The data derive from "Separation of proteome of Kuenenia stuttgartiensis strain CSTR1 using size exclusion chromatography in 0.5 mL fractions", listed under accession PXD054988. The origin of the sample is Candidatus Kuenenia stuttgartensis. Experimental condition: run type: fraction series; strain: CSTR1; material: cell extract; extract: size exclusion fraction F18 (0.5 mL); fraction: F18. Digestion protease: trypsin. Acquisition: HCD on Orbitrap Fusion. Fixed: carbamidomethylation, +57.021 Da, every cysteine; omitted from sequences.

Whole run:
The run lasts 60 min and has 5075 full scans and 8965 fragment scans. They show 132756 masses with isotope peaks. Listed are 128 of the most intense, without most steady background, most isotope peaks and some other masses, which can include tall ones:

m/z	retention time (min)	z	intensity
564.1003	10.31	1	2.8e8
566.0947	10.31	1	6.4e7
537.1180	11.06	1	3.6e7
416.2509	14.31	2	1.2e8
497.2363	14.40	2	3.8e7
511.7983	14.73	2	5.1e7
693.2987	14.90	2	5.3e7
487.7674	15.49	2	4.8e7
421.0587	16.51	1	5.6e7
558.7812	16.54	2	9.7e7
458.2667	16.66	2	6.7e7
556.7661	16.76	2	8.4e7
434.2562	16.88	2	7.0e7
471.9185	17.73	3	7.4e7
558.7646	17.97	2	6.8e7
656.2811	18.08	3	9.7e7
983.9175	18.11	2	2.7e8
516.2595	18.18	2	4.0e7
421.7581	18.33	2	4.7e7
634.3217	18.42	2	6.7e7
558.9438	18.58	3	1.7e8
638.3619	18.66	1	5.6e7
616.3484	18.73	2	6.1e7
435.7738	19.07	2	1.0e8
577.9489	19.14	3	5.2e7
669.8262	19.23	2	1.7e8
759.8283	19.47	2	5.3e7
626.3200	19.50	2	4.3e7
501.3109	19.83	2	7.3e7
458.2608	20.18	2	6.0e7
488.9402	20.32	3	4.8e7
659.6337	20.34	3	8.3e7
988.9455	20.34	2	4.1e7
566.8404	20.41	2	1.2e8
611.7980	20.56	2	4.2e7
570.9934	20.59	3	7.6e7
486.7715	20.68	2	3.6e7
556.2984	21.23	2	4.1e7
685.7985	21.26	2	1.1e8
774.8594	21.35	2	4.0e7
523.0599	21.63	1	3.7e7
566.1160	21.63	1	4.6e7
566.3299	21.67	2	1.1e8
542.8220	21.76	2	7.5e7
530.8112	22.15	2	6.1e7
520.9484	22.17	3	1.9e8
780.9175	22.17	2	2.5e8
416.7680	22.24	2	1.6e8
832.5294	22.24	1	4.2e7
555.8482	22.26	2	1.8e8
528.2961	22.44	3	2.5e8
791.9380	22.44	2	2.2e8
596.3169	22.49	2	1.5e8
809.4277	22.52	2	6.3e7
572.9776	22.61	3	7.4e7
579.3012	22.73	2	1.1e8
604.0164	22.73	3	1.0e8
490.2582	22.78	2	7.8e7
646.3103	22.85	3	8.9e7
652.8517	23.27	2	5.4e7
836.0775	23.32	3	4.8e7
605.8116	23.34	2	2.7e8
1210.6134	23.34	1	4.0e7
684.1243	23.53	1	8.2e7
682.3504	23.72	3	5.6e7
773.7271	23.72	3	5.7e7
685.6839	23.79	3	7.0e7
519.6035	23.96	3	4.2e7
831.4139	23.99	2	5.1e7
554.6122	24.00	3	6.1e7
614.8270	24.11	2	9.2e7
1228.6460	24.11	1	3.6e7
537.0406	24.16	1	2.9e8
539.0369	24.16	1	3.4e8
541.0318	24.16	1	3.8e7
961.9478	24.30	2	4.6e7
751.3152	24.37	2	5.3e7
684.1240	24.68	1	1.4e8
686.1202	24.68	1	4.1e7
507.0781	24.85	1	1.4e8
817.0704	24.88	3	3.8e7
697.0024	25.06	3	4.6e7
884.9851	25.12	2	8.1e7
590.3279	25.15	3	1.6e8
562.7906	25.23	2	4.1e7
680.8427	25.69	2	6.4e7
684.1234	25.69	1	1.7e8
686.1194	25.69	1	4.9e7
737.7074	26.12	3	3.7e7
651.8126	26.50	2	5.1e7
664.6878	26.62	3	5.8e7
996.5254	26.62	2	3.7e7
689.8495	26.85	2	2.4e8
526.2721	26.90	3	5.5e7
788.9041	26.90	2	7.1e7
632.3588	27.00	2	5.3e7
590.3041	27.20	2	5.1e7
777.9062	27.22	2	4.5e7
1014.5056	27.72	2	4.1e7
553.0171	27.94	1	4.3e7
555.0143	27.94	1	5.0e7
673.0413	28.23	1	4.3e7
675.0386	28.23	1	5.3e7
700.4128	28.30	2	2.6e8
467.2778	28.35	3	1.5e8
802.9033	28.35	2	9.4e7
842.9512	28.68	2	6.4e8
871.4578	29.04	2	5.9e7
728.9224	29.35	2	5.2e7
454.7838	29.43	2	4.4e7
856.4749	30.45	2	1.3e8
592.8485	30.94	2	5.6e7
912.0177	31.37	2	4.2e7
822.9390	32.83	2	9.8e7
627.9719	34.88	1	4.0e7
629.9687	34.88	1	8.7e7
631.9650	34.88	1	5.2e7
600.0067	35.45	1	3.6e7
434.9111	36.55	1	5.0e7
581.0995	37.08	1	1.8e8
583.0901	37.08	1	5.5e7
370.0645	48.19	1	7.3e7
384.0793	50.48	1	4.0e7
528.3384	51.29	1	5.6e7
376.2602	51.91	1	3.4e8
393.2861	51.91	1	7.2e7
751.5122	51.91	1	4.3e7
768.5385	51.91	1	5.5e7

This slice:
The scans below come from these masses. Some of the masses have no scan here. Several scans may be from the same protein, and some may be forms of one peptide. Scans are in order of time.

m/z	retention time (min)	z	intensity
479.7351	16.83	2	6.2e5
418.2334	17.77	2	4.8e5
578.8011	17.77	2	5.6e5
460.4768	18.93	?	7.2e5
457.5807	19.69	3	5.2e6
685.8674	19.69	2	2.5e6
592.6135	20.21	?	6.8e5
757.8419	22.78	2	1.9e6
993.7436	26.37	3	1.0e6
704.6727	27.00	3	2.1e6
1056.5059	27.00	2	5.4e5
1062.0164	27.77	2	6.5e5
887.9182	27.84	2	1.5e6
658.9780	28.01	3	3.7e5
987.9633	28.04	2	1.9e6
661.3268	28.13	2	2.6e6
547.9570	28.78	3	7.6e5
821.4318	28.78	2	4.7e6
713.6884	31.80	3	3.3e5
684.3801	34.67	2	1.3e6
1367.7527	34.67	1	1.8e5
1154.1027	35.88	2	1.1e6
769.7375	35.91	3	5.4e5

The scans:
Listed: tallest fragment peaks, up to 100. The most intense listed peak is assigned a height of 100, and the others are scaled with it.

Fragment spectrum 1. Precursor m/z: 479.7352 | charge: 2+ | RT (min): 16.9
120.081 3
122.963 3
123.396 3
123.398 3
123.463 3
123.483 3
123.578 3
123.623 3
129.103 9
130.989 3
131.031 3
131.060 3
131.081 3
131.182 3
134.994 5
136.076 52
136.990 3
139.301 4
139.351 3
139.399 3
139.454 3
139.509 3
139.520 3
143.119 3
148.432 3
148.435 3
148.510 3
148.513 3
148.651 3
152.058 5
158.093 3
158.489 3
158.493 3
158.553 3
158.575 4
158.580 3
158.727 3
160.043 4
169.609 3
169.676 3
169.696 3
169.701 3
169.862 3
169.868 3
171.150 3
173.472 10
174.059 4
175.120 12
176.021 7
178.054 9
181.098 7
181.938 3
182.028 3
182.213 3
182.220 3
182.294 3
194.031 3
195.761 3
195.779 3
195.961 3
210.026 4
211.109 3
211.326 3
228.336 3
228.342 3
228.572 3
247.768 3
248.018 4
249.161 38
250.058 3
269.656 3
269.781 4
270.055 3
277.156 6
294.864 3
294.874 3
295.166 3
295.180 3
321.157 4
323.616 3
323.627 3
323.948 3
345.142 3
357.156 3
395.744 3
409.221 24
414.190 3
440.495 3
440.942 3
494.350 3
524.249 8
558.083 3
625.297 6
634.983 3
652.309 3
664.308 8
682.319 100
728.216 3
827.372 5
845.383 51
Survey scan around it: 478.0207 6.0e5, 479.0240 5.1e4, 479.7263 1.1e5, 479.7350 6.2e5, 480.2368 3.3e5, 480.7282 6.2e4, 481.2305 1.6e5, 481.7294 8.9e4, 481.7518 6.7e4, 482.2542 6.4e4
Candidate: IYGTDAYR
Posterior probability: 0.99
Competing matches: none in contention
Annotation:
175.120: y1
409.221: y3
524.249: y4
625.297: y5
682.319: y6
845.383: y7
277.156: b2
158.093: y1-NH3
321.157: y2-NH3
664.308: y6-H2O
827.372: y7-H2O
414.190: y7-H2O++
249.161: a2
345.142: internal GTDA
136.076: Y immonium

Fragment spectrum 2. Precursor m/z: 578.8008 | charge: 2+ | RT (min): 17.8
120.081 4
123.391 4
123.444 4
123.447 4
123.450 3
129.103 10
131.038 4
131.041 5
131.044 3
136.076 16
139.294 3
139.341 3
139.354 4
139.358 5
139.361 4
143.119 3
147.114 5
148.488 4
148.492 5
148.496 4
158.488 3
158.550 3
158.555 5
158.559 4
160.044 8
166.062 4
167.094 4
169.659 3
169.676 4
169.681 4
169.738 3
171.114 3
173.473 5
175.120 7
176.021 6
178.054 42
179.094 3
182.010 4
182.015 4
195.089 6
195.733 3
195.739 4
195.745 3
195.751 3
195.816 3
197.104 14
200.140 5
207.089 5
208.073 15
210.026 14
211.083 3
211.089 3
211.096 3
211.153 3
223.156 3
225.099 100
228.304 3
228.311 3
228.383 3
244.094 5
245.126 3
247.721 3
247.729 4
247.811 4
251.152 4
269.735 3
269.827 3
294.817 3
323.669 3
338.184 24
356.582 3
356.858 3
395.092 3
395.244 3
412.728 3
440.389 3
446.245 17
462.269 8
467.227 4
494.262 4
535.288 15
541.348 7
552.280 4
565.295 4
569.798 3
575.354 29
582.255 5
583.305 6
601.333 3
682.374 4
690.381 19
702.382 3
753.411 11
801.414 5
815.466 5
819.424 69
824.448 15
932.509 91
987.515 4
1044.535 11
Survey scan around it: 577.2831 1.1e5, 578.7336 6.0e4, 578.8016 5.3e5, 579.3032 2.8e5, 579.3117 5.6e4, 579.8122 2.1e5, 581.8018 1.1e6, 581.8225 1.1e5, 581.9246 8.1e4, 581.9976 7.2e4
Candidate: SHIEDISISR
Posterior probability: 0.99
Competing matches: none in contention
Annotation:
175.120: y1
462.269: y4
575.354: y5
690.381: y6
819.424: y7
932.509: y8
535.288: y9++
225.099: b2
338.184: b3
467.227: b4
582.255: b5
245.126: y2-NH3
801.414: y7-H2O
207.089: b2-H2O
197.104: a2
569.798: precursor-H2O++
223.156: internal HI-CO
251.152: internal HI

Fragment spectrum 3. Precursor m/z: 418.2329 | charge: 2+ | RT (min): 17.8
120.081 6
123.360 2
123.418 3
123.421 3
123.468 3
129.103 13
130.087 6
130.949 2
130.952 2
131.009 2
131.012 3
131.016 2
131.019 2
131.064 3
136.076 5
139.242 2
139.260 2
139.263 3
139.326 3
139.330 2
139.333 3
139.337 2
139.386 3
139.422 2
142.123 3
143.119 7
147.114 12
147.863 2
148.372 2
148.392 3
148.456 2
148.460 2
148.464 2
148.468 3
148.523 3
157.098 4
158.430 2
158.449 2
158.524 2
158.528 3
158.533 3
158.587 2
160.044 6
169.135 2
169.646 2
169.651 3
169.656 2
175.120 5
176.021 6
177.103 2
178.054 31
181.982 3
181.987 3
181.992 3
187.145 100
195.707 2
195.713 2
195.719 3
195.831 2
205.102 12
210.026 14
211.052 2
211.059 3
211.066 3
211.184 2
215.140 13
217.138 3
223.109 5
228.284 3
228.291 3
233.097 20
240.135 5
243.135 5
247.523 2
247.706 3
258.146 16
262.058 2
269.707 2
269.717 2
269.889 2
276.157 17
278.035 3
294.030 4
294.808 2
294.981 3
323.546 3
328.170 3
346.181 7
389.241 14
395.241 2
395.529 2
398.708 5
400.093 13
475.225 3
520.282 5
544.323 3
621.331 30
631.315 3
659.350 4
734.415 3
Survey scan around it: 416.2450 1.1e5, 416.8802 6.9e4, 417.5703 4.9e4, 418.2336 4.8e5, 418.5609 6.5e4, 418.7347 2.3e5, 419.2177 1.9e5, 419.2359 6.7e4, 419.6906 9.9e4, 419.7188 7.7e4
Candidate: TLTMIEK
Posterior probability: 0.99
Competing matches: none in contention
Annotation:
147.114: y1
276.157: y2
389.241: y3
520.282: y4
621.331: y5
734.415: y6
215.140: b2
129.103: y1-H2O
130.087: y1-NH3
258.146: y2-H2O
187.145: a2
328.170: internal LTM-H2O
346.181: internal LTM
475.225: internal TMIE

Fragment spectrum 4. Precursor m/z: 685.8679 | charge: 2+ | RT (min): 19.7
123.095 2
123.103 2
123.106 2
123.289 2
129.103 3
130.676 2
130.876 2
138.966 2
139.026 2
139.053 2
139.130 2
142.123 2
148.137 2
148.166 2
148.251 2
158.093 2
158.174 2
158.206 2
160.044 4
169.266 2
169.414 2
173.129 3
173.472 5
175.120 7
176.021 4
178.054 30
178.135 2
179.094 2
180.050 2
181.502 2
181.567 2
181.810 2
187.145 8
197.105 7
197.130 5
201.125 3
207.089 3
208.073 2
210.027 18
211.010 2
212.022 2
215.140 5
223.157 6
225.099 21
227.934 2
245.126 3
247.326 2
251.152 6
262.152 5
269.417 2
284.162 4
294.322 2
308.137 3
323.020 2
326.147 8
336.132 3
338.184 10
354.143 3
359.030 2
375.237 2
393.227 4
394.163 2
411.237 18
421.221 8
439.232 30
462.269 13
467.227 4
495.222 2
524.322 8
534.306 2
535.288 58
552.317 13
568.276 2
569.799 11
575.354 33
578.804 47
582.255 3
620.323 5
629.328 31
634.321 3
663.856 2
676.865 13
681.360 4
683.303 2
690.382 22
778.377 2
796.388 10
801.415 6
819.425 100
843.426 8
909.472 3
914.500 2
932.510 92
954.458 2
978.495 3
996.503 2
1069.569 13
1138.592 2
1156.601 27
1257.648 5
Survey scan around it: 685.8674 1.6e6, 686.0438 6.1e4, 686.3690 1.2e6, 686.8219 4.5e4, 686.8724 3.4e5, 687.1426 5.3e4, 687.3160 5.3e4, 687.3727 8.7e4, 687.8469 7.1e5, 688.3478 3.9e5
Against scan 2, the neutral mass is about 214.13 Da heavier. Recurring here: scan 2's y1, y4, y5, y6, y7, y8 and y9++. Shifted by that mass: that scan's b2 to 439.232 (b4 here), b3 to 552.317 (b5 here), b4 to 681.360 (b6 here), b5 to 796.388 (b7 here).
Candidate: ITSHIEDISISR
Posterior probability: 0.99
Competing matches: none in contention
Annotation:
175.120: y1
262.152: y2
375.237: y3
462.269: y4
575.354: y5
690.382: y6
819.425: y7
932.510: y8
1069.569: y9
535.288: y9++
1156.601: y10
578.804: y10++
1257.648: y11
629.328: y11++
215.140: b2
439.232: b4
552.317: b5
681.360: b6
796.388: b7
909.472: b8
996.503: b9
158.093: y1-NH3
245.126: y2-NH3
801.415: y7-H2O
914.500: y8-H2O
1138.592: y10-H2O
569.799: y10-H2O++
620.323: y11-H2O++
197.130: b2-H2O
284.162: b3-H2O
421.221: b4-H2O
534.306: b5-H2O
778.377: b7-H2O
978.495: b9-H2O
187.145: a2
411.237: a4
524.322: a5
676.865: precursor-H2O++
173.129: internal IS-CO
197.105: internal SH-CO
201.125: internal IS
207.089: internal SH-H2O
223.157: internal HI-CO
225.099: internal SH
251.152: internal HI
308.137: internal TSH-H2O
326.147: internal TSH
338.184: internal SHI
467.227: internal SHIE
495.222: internal HIED

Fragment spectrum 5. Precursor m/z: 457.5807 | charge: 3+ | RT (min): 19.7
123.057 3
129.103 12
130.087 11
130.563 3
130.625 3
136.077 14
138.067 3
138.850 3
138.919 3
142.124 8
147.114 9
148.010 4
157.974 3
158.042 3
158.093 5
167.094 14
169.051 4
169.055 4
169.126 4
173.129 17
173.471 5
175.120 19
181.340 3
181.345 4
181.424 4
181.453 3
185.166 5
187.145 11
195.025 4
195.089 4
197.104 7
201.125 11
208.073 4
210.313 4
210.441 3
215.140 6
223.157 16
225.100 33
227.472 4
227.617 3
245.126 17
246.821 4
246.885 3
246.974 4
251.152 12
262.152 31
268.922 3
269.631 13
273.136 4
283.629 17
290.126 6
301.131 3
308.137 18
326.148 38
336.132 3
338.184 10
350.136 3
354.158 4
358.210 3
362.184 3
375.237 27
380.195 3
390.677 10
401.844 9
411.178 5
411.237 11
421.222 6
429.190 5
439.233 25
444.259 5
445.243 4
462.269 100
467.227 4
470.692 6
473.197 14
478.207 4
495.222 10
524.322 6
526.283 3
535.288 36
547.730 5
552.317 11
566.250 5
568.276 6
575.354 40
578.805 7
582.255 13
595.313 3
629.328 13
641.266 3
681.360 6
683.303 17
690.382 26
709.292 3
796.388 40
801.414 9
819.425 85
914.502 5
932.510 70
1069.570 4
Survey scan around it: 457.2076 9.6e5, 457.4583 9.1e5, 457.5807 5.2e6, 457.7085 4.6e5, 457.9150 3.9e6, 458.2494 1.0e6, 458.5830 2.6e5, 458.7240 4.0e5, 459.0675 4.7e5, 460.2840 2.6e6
Same neutral mass as scan 4, at another charge and at about the same time. Recurring here: that scan's y5, y6, y7, y8, y9, y9++, y10++ and y11++.
Candidate: ITSHIEDISISR
Posterior probability: 0.99
Competing matches: none in contention
Annotation:
175.120: y1
262.152: y2
375.237: y3
462.269: y4
575.354: y5
690.382: y6
819.425: y7
932.510: y8
1069.570: y9
535.288: y9++
578.805: y10++
629.328: y11++
215.140: b2
439.233: b4
552.317: b5
681.360: b6
796.388: b7
158.093: y1-NH3
245.126: y2-NH3
358.210: y3-NH3
444.259: y4-H2O
445.243: y4-NH3
801.414: y7-H2O
914.502: y8-H2O
526.283: y9-H2O++
421.222: b4-H2O
187.145: a2
411.237: a4
524.322: a5
173.129: internal IS-CO
197.104: internal SH-CO
201.125: internal IS
223.157: internal HI-CO
225.100: internal SH
251.152: internal HI
308.137: internal TSH-H2O
326.148: internal TSH
338.184: internal SHI
362.184: internal HIE-H2O
380.195: internal HIE
467.227: internal SHIE
495.222: internal HIED

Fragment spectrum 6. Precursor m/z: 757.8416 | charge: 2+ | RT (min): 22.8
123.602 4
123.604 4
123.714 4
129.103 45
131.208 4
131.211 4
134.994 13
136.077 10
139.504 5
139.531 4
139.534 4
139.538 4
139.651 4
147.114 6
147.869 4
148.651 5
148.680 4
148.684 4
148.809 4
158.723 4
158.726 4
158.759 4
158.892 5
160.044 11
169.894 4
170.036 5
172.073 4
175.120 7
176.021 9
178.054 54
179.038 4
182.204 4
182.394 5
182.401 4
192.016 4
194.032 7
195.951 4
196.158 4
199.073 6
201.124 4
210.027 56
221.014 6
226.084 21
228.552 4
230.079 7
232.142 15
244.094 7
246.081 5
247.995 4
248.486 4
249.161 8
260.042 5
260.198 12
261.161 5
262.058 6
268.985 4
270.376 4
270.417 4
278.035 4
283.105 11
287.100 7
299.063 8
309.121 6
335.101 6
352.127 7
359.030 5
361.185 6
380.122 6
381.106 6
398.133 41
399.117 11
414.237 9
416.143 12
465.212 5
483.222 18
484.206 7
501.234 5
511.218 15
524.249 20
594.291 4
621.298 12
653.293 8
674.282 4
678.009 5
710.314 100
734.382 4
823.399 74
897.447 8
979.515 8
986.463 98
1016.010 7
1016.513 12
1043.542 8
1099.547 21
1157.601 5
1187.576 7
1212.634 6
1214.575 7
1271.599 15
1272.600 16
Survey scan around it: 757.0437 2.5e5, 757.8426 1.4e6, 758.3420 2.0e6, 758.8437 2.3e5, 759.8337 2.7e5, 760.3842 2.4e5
Candidate: ENGDIYLGEYEGR
Posterior probability: 0.99
Competing matches: none in contention
Annotation:
175.120: y1
232.142: y2
361.185: y3
524.249: y4
653.293: y5
710.314: y6
823.399: y7
986.463: y8
1099.547: y9
1214.575: y10
1271.599: y11
244.094: b2
416.143: b4
226.084: b2-H2O
283.105: b3-H2O
398.133: b4-H2O
399.117: b4-NH3
511.218: b5-H2O
674.282: b6-H2O
172.073: internal NG
287.100: internal NGD
136.077: Y immonium
1272.600: y11 isotope

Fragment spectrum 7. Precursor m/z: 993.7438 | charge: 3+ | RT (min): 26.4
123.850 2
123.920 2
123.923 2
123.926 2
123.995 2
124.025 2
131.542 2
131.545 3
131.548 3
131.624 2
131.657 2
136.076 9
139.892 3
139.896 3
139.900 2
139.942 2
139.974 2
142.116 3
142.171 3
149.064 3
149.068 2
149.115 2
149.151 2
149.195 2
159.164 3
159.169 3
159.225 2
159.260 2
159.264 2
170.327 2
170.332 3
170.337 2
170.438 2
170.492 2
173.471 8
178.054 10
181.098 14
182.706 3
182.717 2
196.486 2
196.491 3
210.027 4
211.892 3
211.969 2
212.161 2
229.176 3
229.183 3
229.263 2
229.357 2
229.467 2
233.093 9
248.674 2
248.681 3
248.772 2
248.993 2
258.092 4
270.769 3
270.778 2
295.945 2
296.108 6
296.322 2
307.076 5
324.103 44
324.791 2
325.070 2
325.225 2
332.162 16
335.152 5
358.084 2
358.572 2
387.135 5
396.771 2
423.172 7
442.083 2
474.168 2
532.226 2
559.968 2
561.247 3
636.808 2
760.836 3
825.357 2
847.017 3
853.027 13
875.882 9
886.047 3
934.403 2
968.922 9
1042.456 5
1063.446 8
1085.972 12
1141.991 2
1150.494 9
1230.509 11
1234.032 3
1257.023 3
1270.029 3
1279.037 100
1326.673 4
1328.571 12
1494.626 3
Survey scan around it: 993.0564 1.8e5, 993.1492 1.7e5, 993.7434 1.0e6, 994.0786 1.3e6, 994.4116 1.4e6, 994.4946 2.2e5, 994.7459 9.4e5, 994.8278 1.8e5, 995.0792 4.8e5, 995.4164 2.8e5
Candidate: YCVPCESFWTETQLDEGRCPECR
Posterior probability: 0.99
Competing matches: none in contention
Annotation:
335.152: y2
561.247: y4
934.403: y7
1063.446: y8
532.226: y8++
760.836: y12++
825.357: y13++
875.882: y14++
968.922: y15++
1042.456: y16++
1085.972: y17++
1150.494: y18++
1230.509: y19++
1279.037: y20++
853.027: y20+++
1328.571: y21++
886.047: y21+++
324.103: b2
423.172: b3
1141.991: y18-NH3++
1270.029: y20-H2O++
296.108: a2
258.092: internal PC
387.135: internal PCE
474.168: internal PCES
136.076: Y immonium

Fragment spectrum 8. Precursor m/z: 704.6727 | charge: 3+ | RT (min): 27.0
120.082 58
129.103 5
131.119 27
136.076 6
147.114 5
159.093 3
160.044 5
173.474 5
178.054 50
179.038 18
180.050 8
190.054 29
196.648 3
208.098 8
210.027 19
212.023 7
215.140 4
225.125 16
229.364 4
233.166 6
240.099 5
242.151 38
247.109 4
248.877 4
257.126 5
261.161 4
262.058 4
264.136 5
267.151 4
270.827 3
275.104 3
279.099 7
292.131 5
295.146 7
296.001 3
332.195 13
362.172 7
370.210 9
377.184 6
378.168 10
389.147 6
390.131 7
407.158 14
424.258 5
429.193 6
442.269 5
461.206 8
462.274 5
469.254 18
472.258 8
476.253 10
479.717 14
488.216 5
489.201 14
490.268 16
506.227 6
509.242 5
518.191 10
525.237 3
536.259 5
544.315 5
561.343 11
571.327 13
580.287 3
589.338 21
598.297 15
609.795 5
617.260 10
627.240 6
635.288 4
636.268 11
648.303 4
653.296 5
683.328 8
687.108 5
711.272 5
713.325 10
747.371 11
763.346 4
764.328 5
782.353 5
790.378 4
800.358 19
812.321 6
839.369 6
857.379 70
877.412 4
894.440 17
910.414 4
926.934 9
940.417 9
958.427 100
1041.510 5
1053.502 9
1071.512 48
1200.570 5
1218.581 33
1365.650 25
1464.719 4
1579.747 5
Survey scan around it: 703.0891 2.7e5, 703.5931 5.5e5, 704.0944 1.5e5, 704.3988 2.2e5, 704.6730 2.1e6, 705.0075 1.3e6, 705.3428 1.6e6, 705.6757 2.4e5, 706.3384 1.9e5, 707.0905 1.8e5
Candidate: LQQYDVFFLTGSDEHGQK
Posterior probability: 0.99
Competing matches: none in contention
Annotation:
147.114: y1
332.195: y3
469.254: y4
598.297: y5
713.325: y6
800.358: y7
857.379: y8
429.193: y8++
958.427: y9
479.717: y9++
1071.512: y10
536.259: y10++
1218.581: y11
609.795: y11++
1365.650: y12
683.328: y12++
1464.719: y13
1579.747: y14
790.378: y14++
242.151: b2
370.210: b3
648.303: b5
747.371: b6
894.440: b7
1041.510: b8
129.103: y1-H2O
580.287: y5-H2O
782.353: y7-H2O
839.369: y8-H2O
940.417: y9-H2O
1053.502: y10-H2O
1200.570: y11-H2O
926.934: y16-H2O++
225.125: b2-NH3
877.412: b7-NH3
910.414: b16-H2O++
215.140: internal LT
233.166: internal FL-CO
257.126: internal QQ
261.161: internal FL
264.136: internal QY-CO
267.151: internal FF-CO
279.099: internal YD
292.131: internal QY
295.146: internal FF
362.172: internal DVF
378.168: internal YDV
407.158: internal QYD
506.227: internal QYDV
509.242: internal DVFF
525.237: internal YDVF
120.082: F immonium
136.076: Y immonium

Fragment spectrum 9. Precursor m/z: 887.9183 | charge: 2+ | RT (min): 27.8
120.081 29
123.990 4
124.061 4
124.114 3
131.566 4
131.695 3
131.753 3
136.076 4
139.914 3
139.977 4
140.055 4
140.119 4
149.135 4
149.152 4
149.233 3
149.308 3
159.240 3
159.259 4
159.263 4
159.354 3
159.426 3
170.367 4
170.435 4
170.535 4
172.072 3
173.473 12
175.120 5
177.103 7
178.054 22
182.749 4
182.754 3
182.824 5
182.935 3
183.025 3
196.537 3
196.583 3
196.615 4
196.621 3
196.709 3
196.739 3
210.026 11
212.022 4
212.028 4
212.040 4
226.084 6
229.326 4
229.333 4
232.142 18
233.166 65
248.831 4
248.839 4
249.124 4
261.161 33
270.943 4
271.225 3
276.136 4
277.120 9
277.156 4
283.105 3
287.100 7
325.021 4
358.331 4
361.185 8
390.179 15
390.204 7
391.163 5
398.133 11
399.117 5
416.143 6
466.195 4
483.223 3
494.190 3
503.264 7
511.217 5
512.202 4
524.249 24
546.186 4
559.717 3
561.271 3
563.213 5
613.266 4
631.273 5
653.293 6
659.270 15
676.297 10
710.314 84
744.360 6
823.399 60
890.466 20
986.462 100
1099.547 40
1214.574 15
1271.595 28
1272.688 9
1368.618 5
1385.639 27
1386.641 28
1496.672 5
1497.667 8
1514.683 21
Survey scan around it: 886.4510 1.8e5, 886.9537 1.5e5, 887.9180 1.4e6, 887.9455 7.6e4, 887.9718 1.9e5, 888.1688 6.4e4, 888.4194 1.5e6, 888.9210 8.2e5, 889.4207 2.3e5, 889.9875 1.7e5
Relative to scan 6, this peptide measures about 260.15 Da heavier. Recurring here: that scan's y4, y5, y6, y7, y8, y9, y10 and y11. Shifted by that mass: scan 6's b4 to 676.297 (b6 here).
Candidate: LFENGDIYLGEYEGR
Posterior probability: 0.99
Competing matches: none in contention
Annotation:
175.120: y1
232.142: y2
361.185: y3
524.249: y4
653.293: y5
710.314: y6
823.399: y7
986.462: y8
1099.547: y9
1214.574: y10
1271.595: y11
1385.639: y12
1514.683: y13
261.161: b2
390.204: b3
561.271: b5
676.297: b6
1368.618: y12-NH3
1496.672: y13-H2O
1497.667: y13-NH3
659.270: b6-NH3
233.166: a2
172.072: internal NG
249.124: internal FE-CO
277.120: internal FE
277.156: internal IY
287.100: internal NGD
391.163: internal FEN
416.143: internal ENGD
120.081: F immonium
136.076: Y immonium
1386.641: y12 isotope

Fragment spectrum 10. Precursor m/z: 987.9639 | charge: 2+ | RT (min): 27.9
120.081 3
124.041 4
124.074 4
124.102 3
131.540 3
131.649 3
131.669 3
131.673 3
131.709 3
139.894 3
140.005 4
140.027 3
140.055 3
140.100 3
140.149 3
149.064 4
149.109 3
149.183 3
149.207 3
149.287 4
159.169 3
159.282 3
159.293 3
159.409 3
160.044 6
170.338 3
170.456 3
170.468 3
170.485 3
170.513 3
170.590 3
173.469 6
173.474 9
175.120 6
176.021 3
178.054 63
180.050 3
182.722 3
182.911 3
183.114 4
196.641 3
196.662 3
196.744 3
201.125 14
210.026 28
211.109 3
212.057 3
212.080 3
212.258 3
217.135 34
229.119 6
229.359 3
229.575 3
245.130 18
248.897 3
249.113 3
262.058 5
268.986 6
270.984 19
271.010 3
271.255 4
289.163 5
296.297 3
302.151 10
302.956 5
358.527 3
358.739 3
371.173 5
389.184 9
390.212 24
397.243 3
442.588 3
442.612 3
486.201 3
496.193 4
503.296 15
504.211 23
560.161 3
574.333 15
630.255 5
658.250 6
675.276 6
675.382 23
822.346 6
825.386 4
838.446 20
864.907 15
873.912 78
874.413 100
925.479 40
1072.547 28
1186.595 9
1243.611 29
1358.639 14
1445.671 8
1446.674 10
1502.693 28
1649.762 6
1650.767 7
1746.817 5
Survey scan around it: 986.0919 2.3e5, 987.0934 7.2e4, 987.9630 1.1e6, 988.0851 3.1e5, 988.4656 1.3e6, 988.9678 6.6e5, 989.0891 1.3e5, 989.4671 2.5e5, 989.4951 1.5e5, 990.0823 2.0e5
Candidate: EVPFGSDGNFSYTALTNR
Posterior probability: 0.99
Competing matches: none in contention
Annotation:
175.120: y1
289.163: y2
390.212: y3
503.296: y4
574.333: y5
675.382: y6
838.446: y7
925.479: y8
1072.547: y9
1186.595: y10
1243.611: y11
1358.639: y12
1445.671: y13
1502.693: y14
1649.762: y15
825.386: y15++
1746.817: y16
873.912: y16++
229.119: b2
864.907: y16-H2O++
211.109: b2-H2O
201.125: a2
217.135: internal PF-CO
245.130: internal PF
302.151: internal PFG
389.184: internal PFGS
504.211: internal PFGSD
120.081: F immonium
874.413: y16++ isotope
1446.674: y13 isotope
1650.767: y15 isotope

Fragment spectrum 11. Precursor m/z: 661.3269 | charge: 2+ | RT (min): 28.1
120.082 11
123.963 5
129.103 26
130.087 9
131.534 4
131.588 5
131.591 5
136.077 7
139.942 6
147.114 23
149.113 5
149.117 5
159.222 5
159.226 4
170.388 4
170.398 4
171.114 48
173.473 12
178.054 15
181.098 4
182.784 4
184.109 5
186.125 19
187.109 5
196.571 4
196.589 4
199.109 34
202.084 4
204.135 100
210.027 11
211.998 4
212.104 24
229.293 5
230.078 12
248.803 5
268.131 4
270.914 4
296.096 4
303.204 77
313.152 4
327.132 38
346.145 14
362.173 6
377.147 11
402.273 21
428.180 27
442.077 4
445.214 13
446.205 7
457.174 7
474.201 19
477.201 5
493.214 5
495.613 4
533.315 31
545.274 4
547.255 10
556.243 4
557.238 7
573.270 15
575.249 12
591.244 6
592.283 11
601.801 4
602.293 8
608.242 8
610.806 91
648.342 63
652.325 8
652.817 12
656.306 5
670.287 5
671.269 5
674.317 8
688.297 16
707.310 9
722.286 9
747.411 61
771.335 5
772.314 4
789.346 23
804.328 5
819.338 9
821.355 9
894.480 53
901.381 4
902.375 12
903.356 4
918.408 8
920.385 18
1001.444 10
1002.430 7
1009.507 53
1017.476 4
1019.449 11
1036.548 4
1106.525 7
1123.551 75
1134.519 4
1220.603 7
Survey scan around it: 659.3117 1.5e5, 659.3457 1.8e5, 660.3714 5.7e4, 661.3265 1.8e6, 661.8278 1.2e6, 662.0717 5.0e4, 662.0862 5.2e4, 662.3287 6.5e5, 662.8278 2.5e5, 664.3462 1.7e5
Candidate: TPNDFVDMVVGK
Posterior probability: 0.99
Competing matches: none in contention
Annotation:
147.114: y1
204.135: y2
303.204: y3
402.273: y4
533.315: y5
648.342: y6
747.411: y7
894.480: y8
1009.507: y9
1123.551: y10
1220.603: y11
610.806: y11++
199.109: b2
313.152: b3
428.180: b4
575.249: b5
674.317: b6
789.346: b7
920.385: b8
1019.449: b9
129.103: y1-H2O
130.087: y1-NH3
186.125: y2-H2O
187.109: y2-NH3
1106.525: y10-NH3
601.801: y11-H2O++
602.293: y11-NH3++
181.098: b2-H2O
557.238: b5-H2O
656.306: b6-H2O
771.335: b7-H2O
772.314: b7-NH3
902.375: b8-H2O
903.356: b8-NH3
1001.444: b9-H2O
1002.430: b9-NH3
171.114: a2
547.255: a5
652.325: precursor-H2O++
652.817: precursor-NH3++
184.109: internal PN-CO
202.084: internal ND-CO
212.104: internal PN
230.078: internal ND
327.132: internal PND
346.145: internal VDM
362.173: internal DFV
377.147: internal NDF
445.214: internal VDMV
474.201: internal PNDF
477.201: internal DFVD
493.214: internal FVDM
573.270: internal PNDFV
688.297: internal PNDFVD
120.082: F immonium

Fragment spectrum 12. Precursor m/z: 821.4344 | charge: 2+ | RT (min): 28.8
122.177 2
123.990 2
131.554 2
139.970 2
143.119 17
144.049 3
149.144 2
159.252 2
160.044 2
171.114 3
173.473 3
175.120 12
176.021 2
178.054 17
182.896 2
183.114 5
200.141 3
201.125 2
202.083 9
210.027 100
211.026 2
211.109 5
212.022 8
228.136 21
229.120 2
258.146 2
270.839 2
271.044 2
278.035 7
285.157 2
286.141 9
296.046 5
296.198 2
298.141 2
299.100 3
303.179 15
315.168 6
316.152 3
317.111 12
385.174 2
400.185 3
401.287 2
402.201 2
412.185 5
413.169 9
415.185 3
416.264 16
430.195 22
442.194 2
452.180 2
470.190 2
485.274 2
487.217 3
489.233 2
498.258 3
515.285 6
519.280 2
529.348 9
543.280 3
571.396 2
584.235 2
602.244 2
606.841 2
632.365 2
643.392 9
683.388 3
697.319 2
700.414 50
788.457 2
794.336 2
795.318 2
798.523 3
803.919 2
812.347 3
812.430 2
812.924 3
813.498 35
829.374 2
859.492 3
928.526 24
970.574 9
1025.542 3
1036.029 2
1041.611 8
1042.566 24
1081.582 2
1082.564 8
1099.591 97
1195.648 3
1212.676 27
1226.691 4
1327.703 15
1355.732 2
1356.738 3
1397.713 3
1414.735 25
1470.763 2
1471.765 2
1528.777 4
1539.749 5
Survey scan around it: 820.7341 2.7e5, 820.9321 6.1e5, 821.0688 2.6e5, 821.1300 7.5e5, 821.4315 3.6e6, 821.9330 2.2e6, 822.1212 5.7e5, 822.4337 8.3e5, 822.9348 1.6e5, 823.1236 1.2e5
Candidate: INSDLGNDLGNLLQR
Posterior probability: 0.99
Competing matches: none in contention
Annotation:
175.120: y1
303.179: y2
416.264: y3
529.348: y4
643.392: y5
700.414: y6
813.498: y7
928.526: y8
1042.566: y9
1099.591: y10
1212.676: y11
606.841: y11++
1327.703: y12
1414.735: y13
1528.777: y14
228.136: b2
315.168: b3
430.195: b4
543.280: b5
829.374: b8
683.388: y6-NH3
1025.542: y9-NH3
1081.582: y10-H2O
1082.564: y10-NH3
1195.648: y11-NH3
1397.713: y13-NH3
211.109: b2-NH3
298.141: b3-NH3
412.185: b4-H2O
413.169: b4-NH3
697.319: b7-NH3
812.347: b8-NH3
200.141: a2
402.201: a4
515.285: a5
812.430: precursor-H2O++
812.924: precursor-NH3++
143.119: internal LG-CO
171.114: internal LG
201.125: internal DL-CO
202.083: internal NS
229.120: internal DL
285.157: internal LGN
286.141: internal DLG
299.100: internal NSD-H2O
316.152: internal SDL
317.111: internal NSD
400.185: internal DLGN

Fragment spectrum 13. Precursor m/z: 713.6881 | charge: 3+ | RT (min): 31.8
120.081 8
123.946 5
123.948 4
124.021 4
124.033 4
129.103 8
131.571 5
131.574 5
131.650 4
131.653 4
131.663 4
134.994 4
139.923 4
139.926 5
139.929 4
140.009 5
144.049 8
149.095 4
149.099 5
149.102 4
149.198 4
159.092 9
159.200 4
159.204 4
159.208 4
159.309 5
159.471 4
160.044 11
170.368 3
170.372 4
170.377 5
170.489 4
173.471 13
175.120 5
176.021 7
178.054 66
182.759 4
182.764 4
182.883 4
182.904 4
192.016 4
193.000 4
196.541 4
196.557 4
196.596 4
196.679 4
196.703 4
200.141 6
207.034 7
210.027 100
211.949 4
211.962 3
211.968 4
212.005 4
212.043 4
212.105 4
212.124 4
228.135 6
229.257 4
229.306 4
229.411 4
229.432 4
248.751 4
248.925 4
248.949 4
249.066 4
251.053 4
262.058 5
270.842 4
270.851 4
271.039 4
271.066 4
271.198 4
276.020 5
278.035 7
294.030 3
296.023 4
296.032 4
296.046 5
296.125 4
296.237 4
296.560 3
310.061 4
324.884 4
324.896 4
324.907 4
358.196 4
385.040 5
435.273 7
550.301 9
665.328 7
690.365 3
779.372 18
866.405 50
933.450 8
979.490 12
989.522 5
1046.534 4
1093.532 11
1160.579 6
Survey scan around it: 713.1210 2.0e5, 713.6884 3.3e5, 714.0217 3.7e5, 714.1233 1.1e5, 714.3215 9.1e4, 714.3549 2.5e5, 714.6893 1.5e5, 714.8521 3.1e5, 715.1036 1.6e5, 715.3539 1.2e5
Candidate: FKDLWENLNISNDDFIR
Posterior probability: 0.99
Competing matches: none in contention
Annotation:
175.120: y1
435.273: y3
550.301: y4
665.328: y5
779.372: y6
866.405: y7
979.490: y8
1093.532: y9
690.365: b5
933.450: b7
1046.534: b8
1160.579: b9
120.081: F immonium
159.092: W immonium

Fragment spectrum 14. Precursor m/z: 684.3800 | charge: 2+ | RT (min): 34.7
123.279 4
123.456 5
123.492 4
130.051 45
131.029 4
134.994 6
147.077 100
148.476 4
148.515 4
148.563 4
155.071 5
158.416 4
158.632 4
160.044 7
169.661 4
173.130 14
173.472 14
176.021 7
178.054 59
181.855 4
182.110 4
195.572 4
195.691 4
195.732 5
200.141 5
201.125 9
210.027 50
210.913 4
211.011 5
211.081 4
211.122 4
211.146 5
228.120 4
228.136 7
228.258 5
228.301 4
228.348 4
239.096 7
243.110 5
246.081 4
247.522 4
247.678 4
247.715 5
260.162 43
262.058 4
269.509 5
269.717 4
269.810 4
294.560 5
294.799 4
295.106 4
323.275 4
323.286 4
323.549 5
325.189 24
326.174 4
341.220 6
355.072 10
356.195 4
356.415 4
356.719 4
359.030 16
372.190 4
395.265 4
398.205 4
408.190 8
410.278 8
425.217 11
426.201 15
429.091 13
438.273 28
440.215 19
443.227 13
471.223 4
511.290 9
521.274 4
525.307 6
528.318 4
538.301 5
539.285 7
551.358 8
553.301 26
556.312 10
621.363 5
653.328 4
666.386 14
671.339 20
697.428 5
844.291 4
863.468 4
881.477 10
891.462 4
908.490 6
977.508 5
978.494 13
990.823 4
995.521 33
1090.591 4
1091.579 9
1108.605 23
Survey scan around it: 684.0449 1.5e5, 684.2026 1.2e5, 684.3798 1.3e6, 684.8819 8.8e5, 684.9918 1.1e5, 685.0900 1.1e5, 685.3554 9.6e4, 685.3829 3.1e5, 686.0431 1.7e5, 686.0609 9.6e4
Candidate: SLGNAIDPLNIIQ
Posterior probability: 0.99
Competing matches: none in contention
Annotation:
147.077: y1
260.162: y2
697.428: y6
201.125: b2
372.190: b4
443.227: b5
556.312: b6
671.339: b7
881.477: b9
995.521: b10
1108.605: b11
130.051: y1-NH3
425.217: b5-H2O
426.201: b5-NH3
538.301: b6-H2O
539.285: b6-NH3
653.328: b7-H2O
863.468: b9-H2O
977.508: b10-H2O
978.494: b10-NH3
1090.591: b11-H2O
1091.579: b11-NH3
173.130: a2
528.318: a6
200.141: internal LN-CO
211.146: internal PL
228.136: internal LN
243.110: internal GNA
325.189: internal PLN
326.174: internal IDP
341.220: internal LNI
356.195: internal LGNA
438.273: internal PLNI
440.215: internal DPLN
551.358: internal PLNII

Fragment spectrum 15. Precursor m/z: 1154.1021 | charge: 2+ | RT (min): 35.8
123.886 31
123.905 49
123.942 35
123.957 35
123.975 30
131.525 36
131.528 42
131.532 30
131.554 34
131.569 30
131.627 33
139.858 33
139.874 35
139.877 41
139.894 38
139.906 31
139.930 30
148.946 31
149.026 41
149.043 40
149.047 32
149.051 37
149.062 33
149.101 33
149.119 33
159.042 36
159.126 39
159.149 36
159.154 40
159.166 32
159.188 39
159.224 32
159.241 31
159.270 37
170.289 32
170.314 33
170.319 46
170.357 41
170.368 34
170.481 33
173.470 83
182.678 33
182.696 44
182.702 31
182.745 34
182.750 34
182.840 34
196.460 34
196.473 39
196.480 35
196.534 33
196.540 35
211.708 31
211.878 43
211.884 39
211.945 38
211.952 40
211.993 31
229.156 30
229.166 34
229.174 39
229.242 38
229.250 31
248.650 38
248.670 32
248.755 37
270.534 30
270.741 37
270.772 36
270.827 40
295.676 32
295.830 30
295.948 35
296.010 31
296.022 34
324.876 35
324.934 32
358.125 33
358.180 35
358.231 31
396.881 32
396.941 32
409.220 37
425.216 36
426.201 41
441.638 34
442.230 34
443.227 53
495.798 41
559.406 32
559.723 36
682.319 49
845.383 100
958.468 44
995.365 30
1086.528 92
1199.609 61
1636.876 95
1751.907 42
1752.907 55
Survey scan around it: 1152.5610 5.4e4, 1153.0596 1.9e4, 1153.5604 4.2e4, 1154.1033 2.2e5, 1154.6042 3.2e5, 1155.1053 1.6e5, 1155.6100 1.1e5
Relative to scan 14, this peptide measures about 939.44 Da heavier. Recurring here: scan 14's b5. Moved by the same mass: that scan's y1 to 1086.528 (y9 here), y2 to 1199.609 (y10 here), y6 to 1636.876 (y14 here).
Candidate: SLGNAIDPLNIIQIYGTDAYR
Posterior probability: 0.90
Competing matches: none in contention
Annotation:
409.220: y3
682.319: y6
845.383: y7
958.468: y8
1086.528: y9
1199.609: y10
1636.876: y14
1751.907: y15
443.227: b5
425.216: b5-H2O
426.201: b5-NH3
1752.907: y15 isotope

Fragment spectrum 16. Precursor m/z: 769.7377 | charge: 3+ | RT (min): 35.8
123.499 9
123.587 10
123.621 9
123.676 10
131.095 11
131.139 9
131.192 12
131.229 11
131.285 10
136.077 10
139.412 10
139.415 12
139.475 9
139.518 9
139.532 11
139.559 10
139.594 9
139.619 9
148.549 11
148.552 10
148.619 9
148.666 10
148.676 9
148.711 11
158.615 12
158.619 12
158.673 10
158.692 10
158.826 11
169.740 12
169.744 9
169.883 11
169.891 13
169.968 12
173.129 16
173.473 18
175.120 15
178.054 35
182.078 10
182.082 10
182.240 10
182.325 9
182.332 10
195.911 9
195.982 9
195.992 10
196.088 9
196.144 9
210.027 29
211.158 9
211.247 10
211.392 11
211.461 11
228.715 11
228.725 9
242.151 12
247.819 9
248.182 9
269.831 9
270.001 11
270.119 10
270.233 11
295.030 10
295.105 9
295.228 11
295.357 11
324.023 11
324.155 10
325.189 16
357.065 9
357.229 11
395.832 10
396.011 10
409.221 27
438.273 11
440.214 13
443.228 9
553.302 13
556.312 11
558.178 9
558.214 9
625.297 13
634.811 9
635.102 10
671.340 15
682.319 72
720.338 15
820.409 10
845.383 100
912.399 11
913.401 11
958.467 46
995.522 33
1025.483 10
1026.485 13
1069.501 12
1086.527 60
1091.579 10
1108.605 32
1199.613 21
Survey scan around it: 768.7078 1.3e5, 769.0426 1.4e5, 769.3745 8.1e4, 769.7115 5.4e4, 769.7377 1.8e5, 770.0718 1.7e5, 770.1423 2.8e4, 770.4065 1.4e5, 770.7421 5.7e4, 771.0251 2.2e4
The same neutral mass as scan 15, in a different charge state and at about the same time. The peaks in common include scan 15's b5, y3, y6, y7, y8, y9 and y10.
Candidate: SLGNAIDPLNIIQIYGTDAYR
Posterior probability: 0.99
Competing matches: none in contention
Annotation:
175.120: y1
409.221: y3
625.297: y5
682.319: y6
845.383: y7
958.467: y8
1086.527: y9
1199.613: y10
443.228: b5
556.312: b6
671.340: b7
995.522: b10
1108.605: b11
1069.501: y9-NH3
1091.579: b11-NH3
173.129: a2
325.189: internal PLN
438.273: internal PLNI
440.214: internal DPLN
136.077: Y immonium

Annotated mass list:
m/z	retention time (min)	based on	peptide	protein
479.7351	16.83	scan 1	IYGTDAYR	metG
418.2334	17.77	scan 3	TLTMIEK	metG
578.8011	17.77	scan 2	SHIEDISISR	metG
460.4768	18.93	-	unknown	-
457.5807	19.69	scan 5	ITSHIEDISISR	metG
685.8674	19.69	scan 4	ITSHIEDISISR	metG
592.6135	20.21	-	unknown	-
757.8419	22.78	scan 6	ENGDIYLGEYEGR	metG
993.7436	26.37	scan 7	YCVPCESFWTETQLDEGRCPECR	metG
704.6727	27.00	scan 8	LQQYDVFFLTGSDEHGQK	metG
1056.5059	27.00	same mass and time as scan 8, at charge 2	LQQYDVFFLTGSDEHGQK	metG
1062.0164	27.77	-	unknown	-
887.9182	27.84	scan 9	LFENGDIYLGEYEGR	metG
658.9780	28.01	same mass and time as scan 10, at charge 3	EVPFGSDGNFSYTALTNR	metG
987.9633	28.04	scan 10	EVPFGSDGNFSYTALTNR	metG
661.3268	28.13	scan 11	TPNDFVDMVVGK	metG
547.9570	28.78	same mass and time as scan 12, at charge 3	INSDLGNDLGNLLQR	metG
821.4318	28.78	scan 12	INSDLGNDLGNLLQR	metG
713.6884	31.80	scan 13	FKDLWENLNISNDDFIR	metG
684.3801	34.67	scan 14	SLGNAIDPLNIIQ	metG
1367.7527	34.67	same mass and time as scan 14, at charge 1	SLGNAIDPLNIIQ	metG
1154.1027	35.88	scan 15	SLGNAIDPLNIIQIYGTDAYR	metG
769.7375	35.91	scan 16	SLGNAIDPLNIIQIYGTDAYR	metG

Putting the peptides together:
- Scans 1, 2, 3, 4, 5, 6, 7, 8, 9, 10, 11, 12, 13, 14, 15 and 16: 14 peptides of Methionine--tRNA ligase (metG, Q1PYG9, Kuenenia stuttgartiensis). These scans cover residues 39-56, 67-95, 112-149, 195-206, 300-320 and 326-365 of its 520 residues.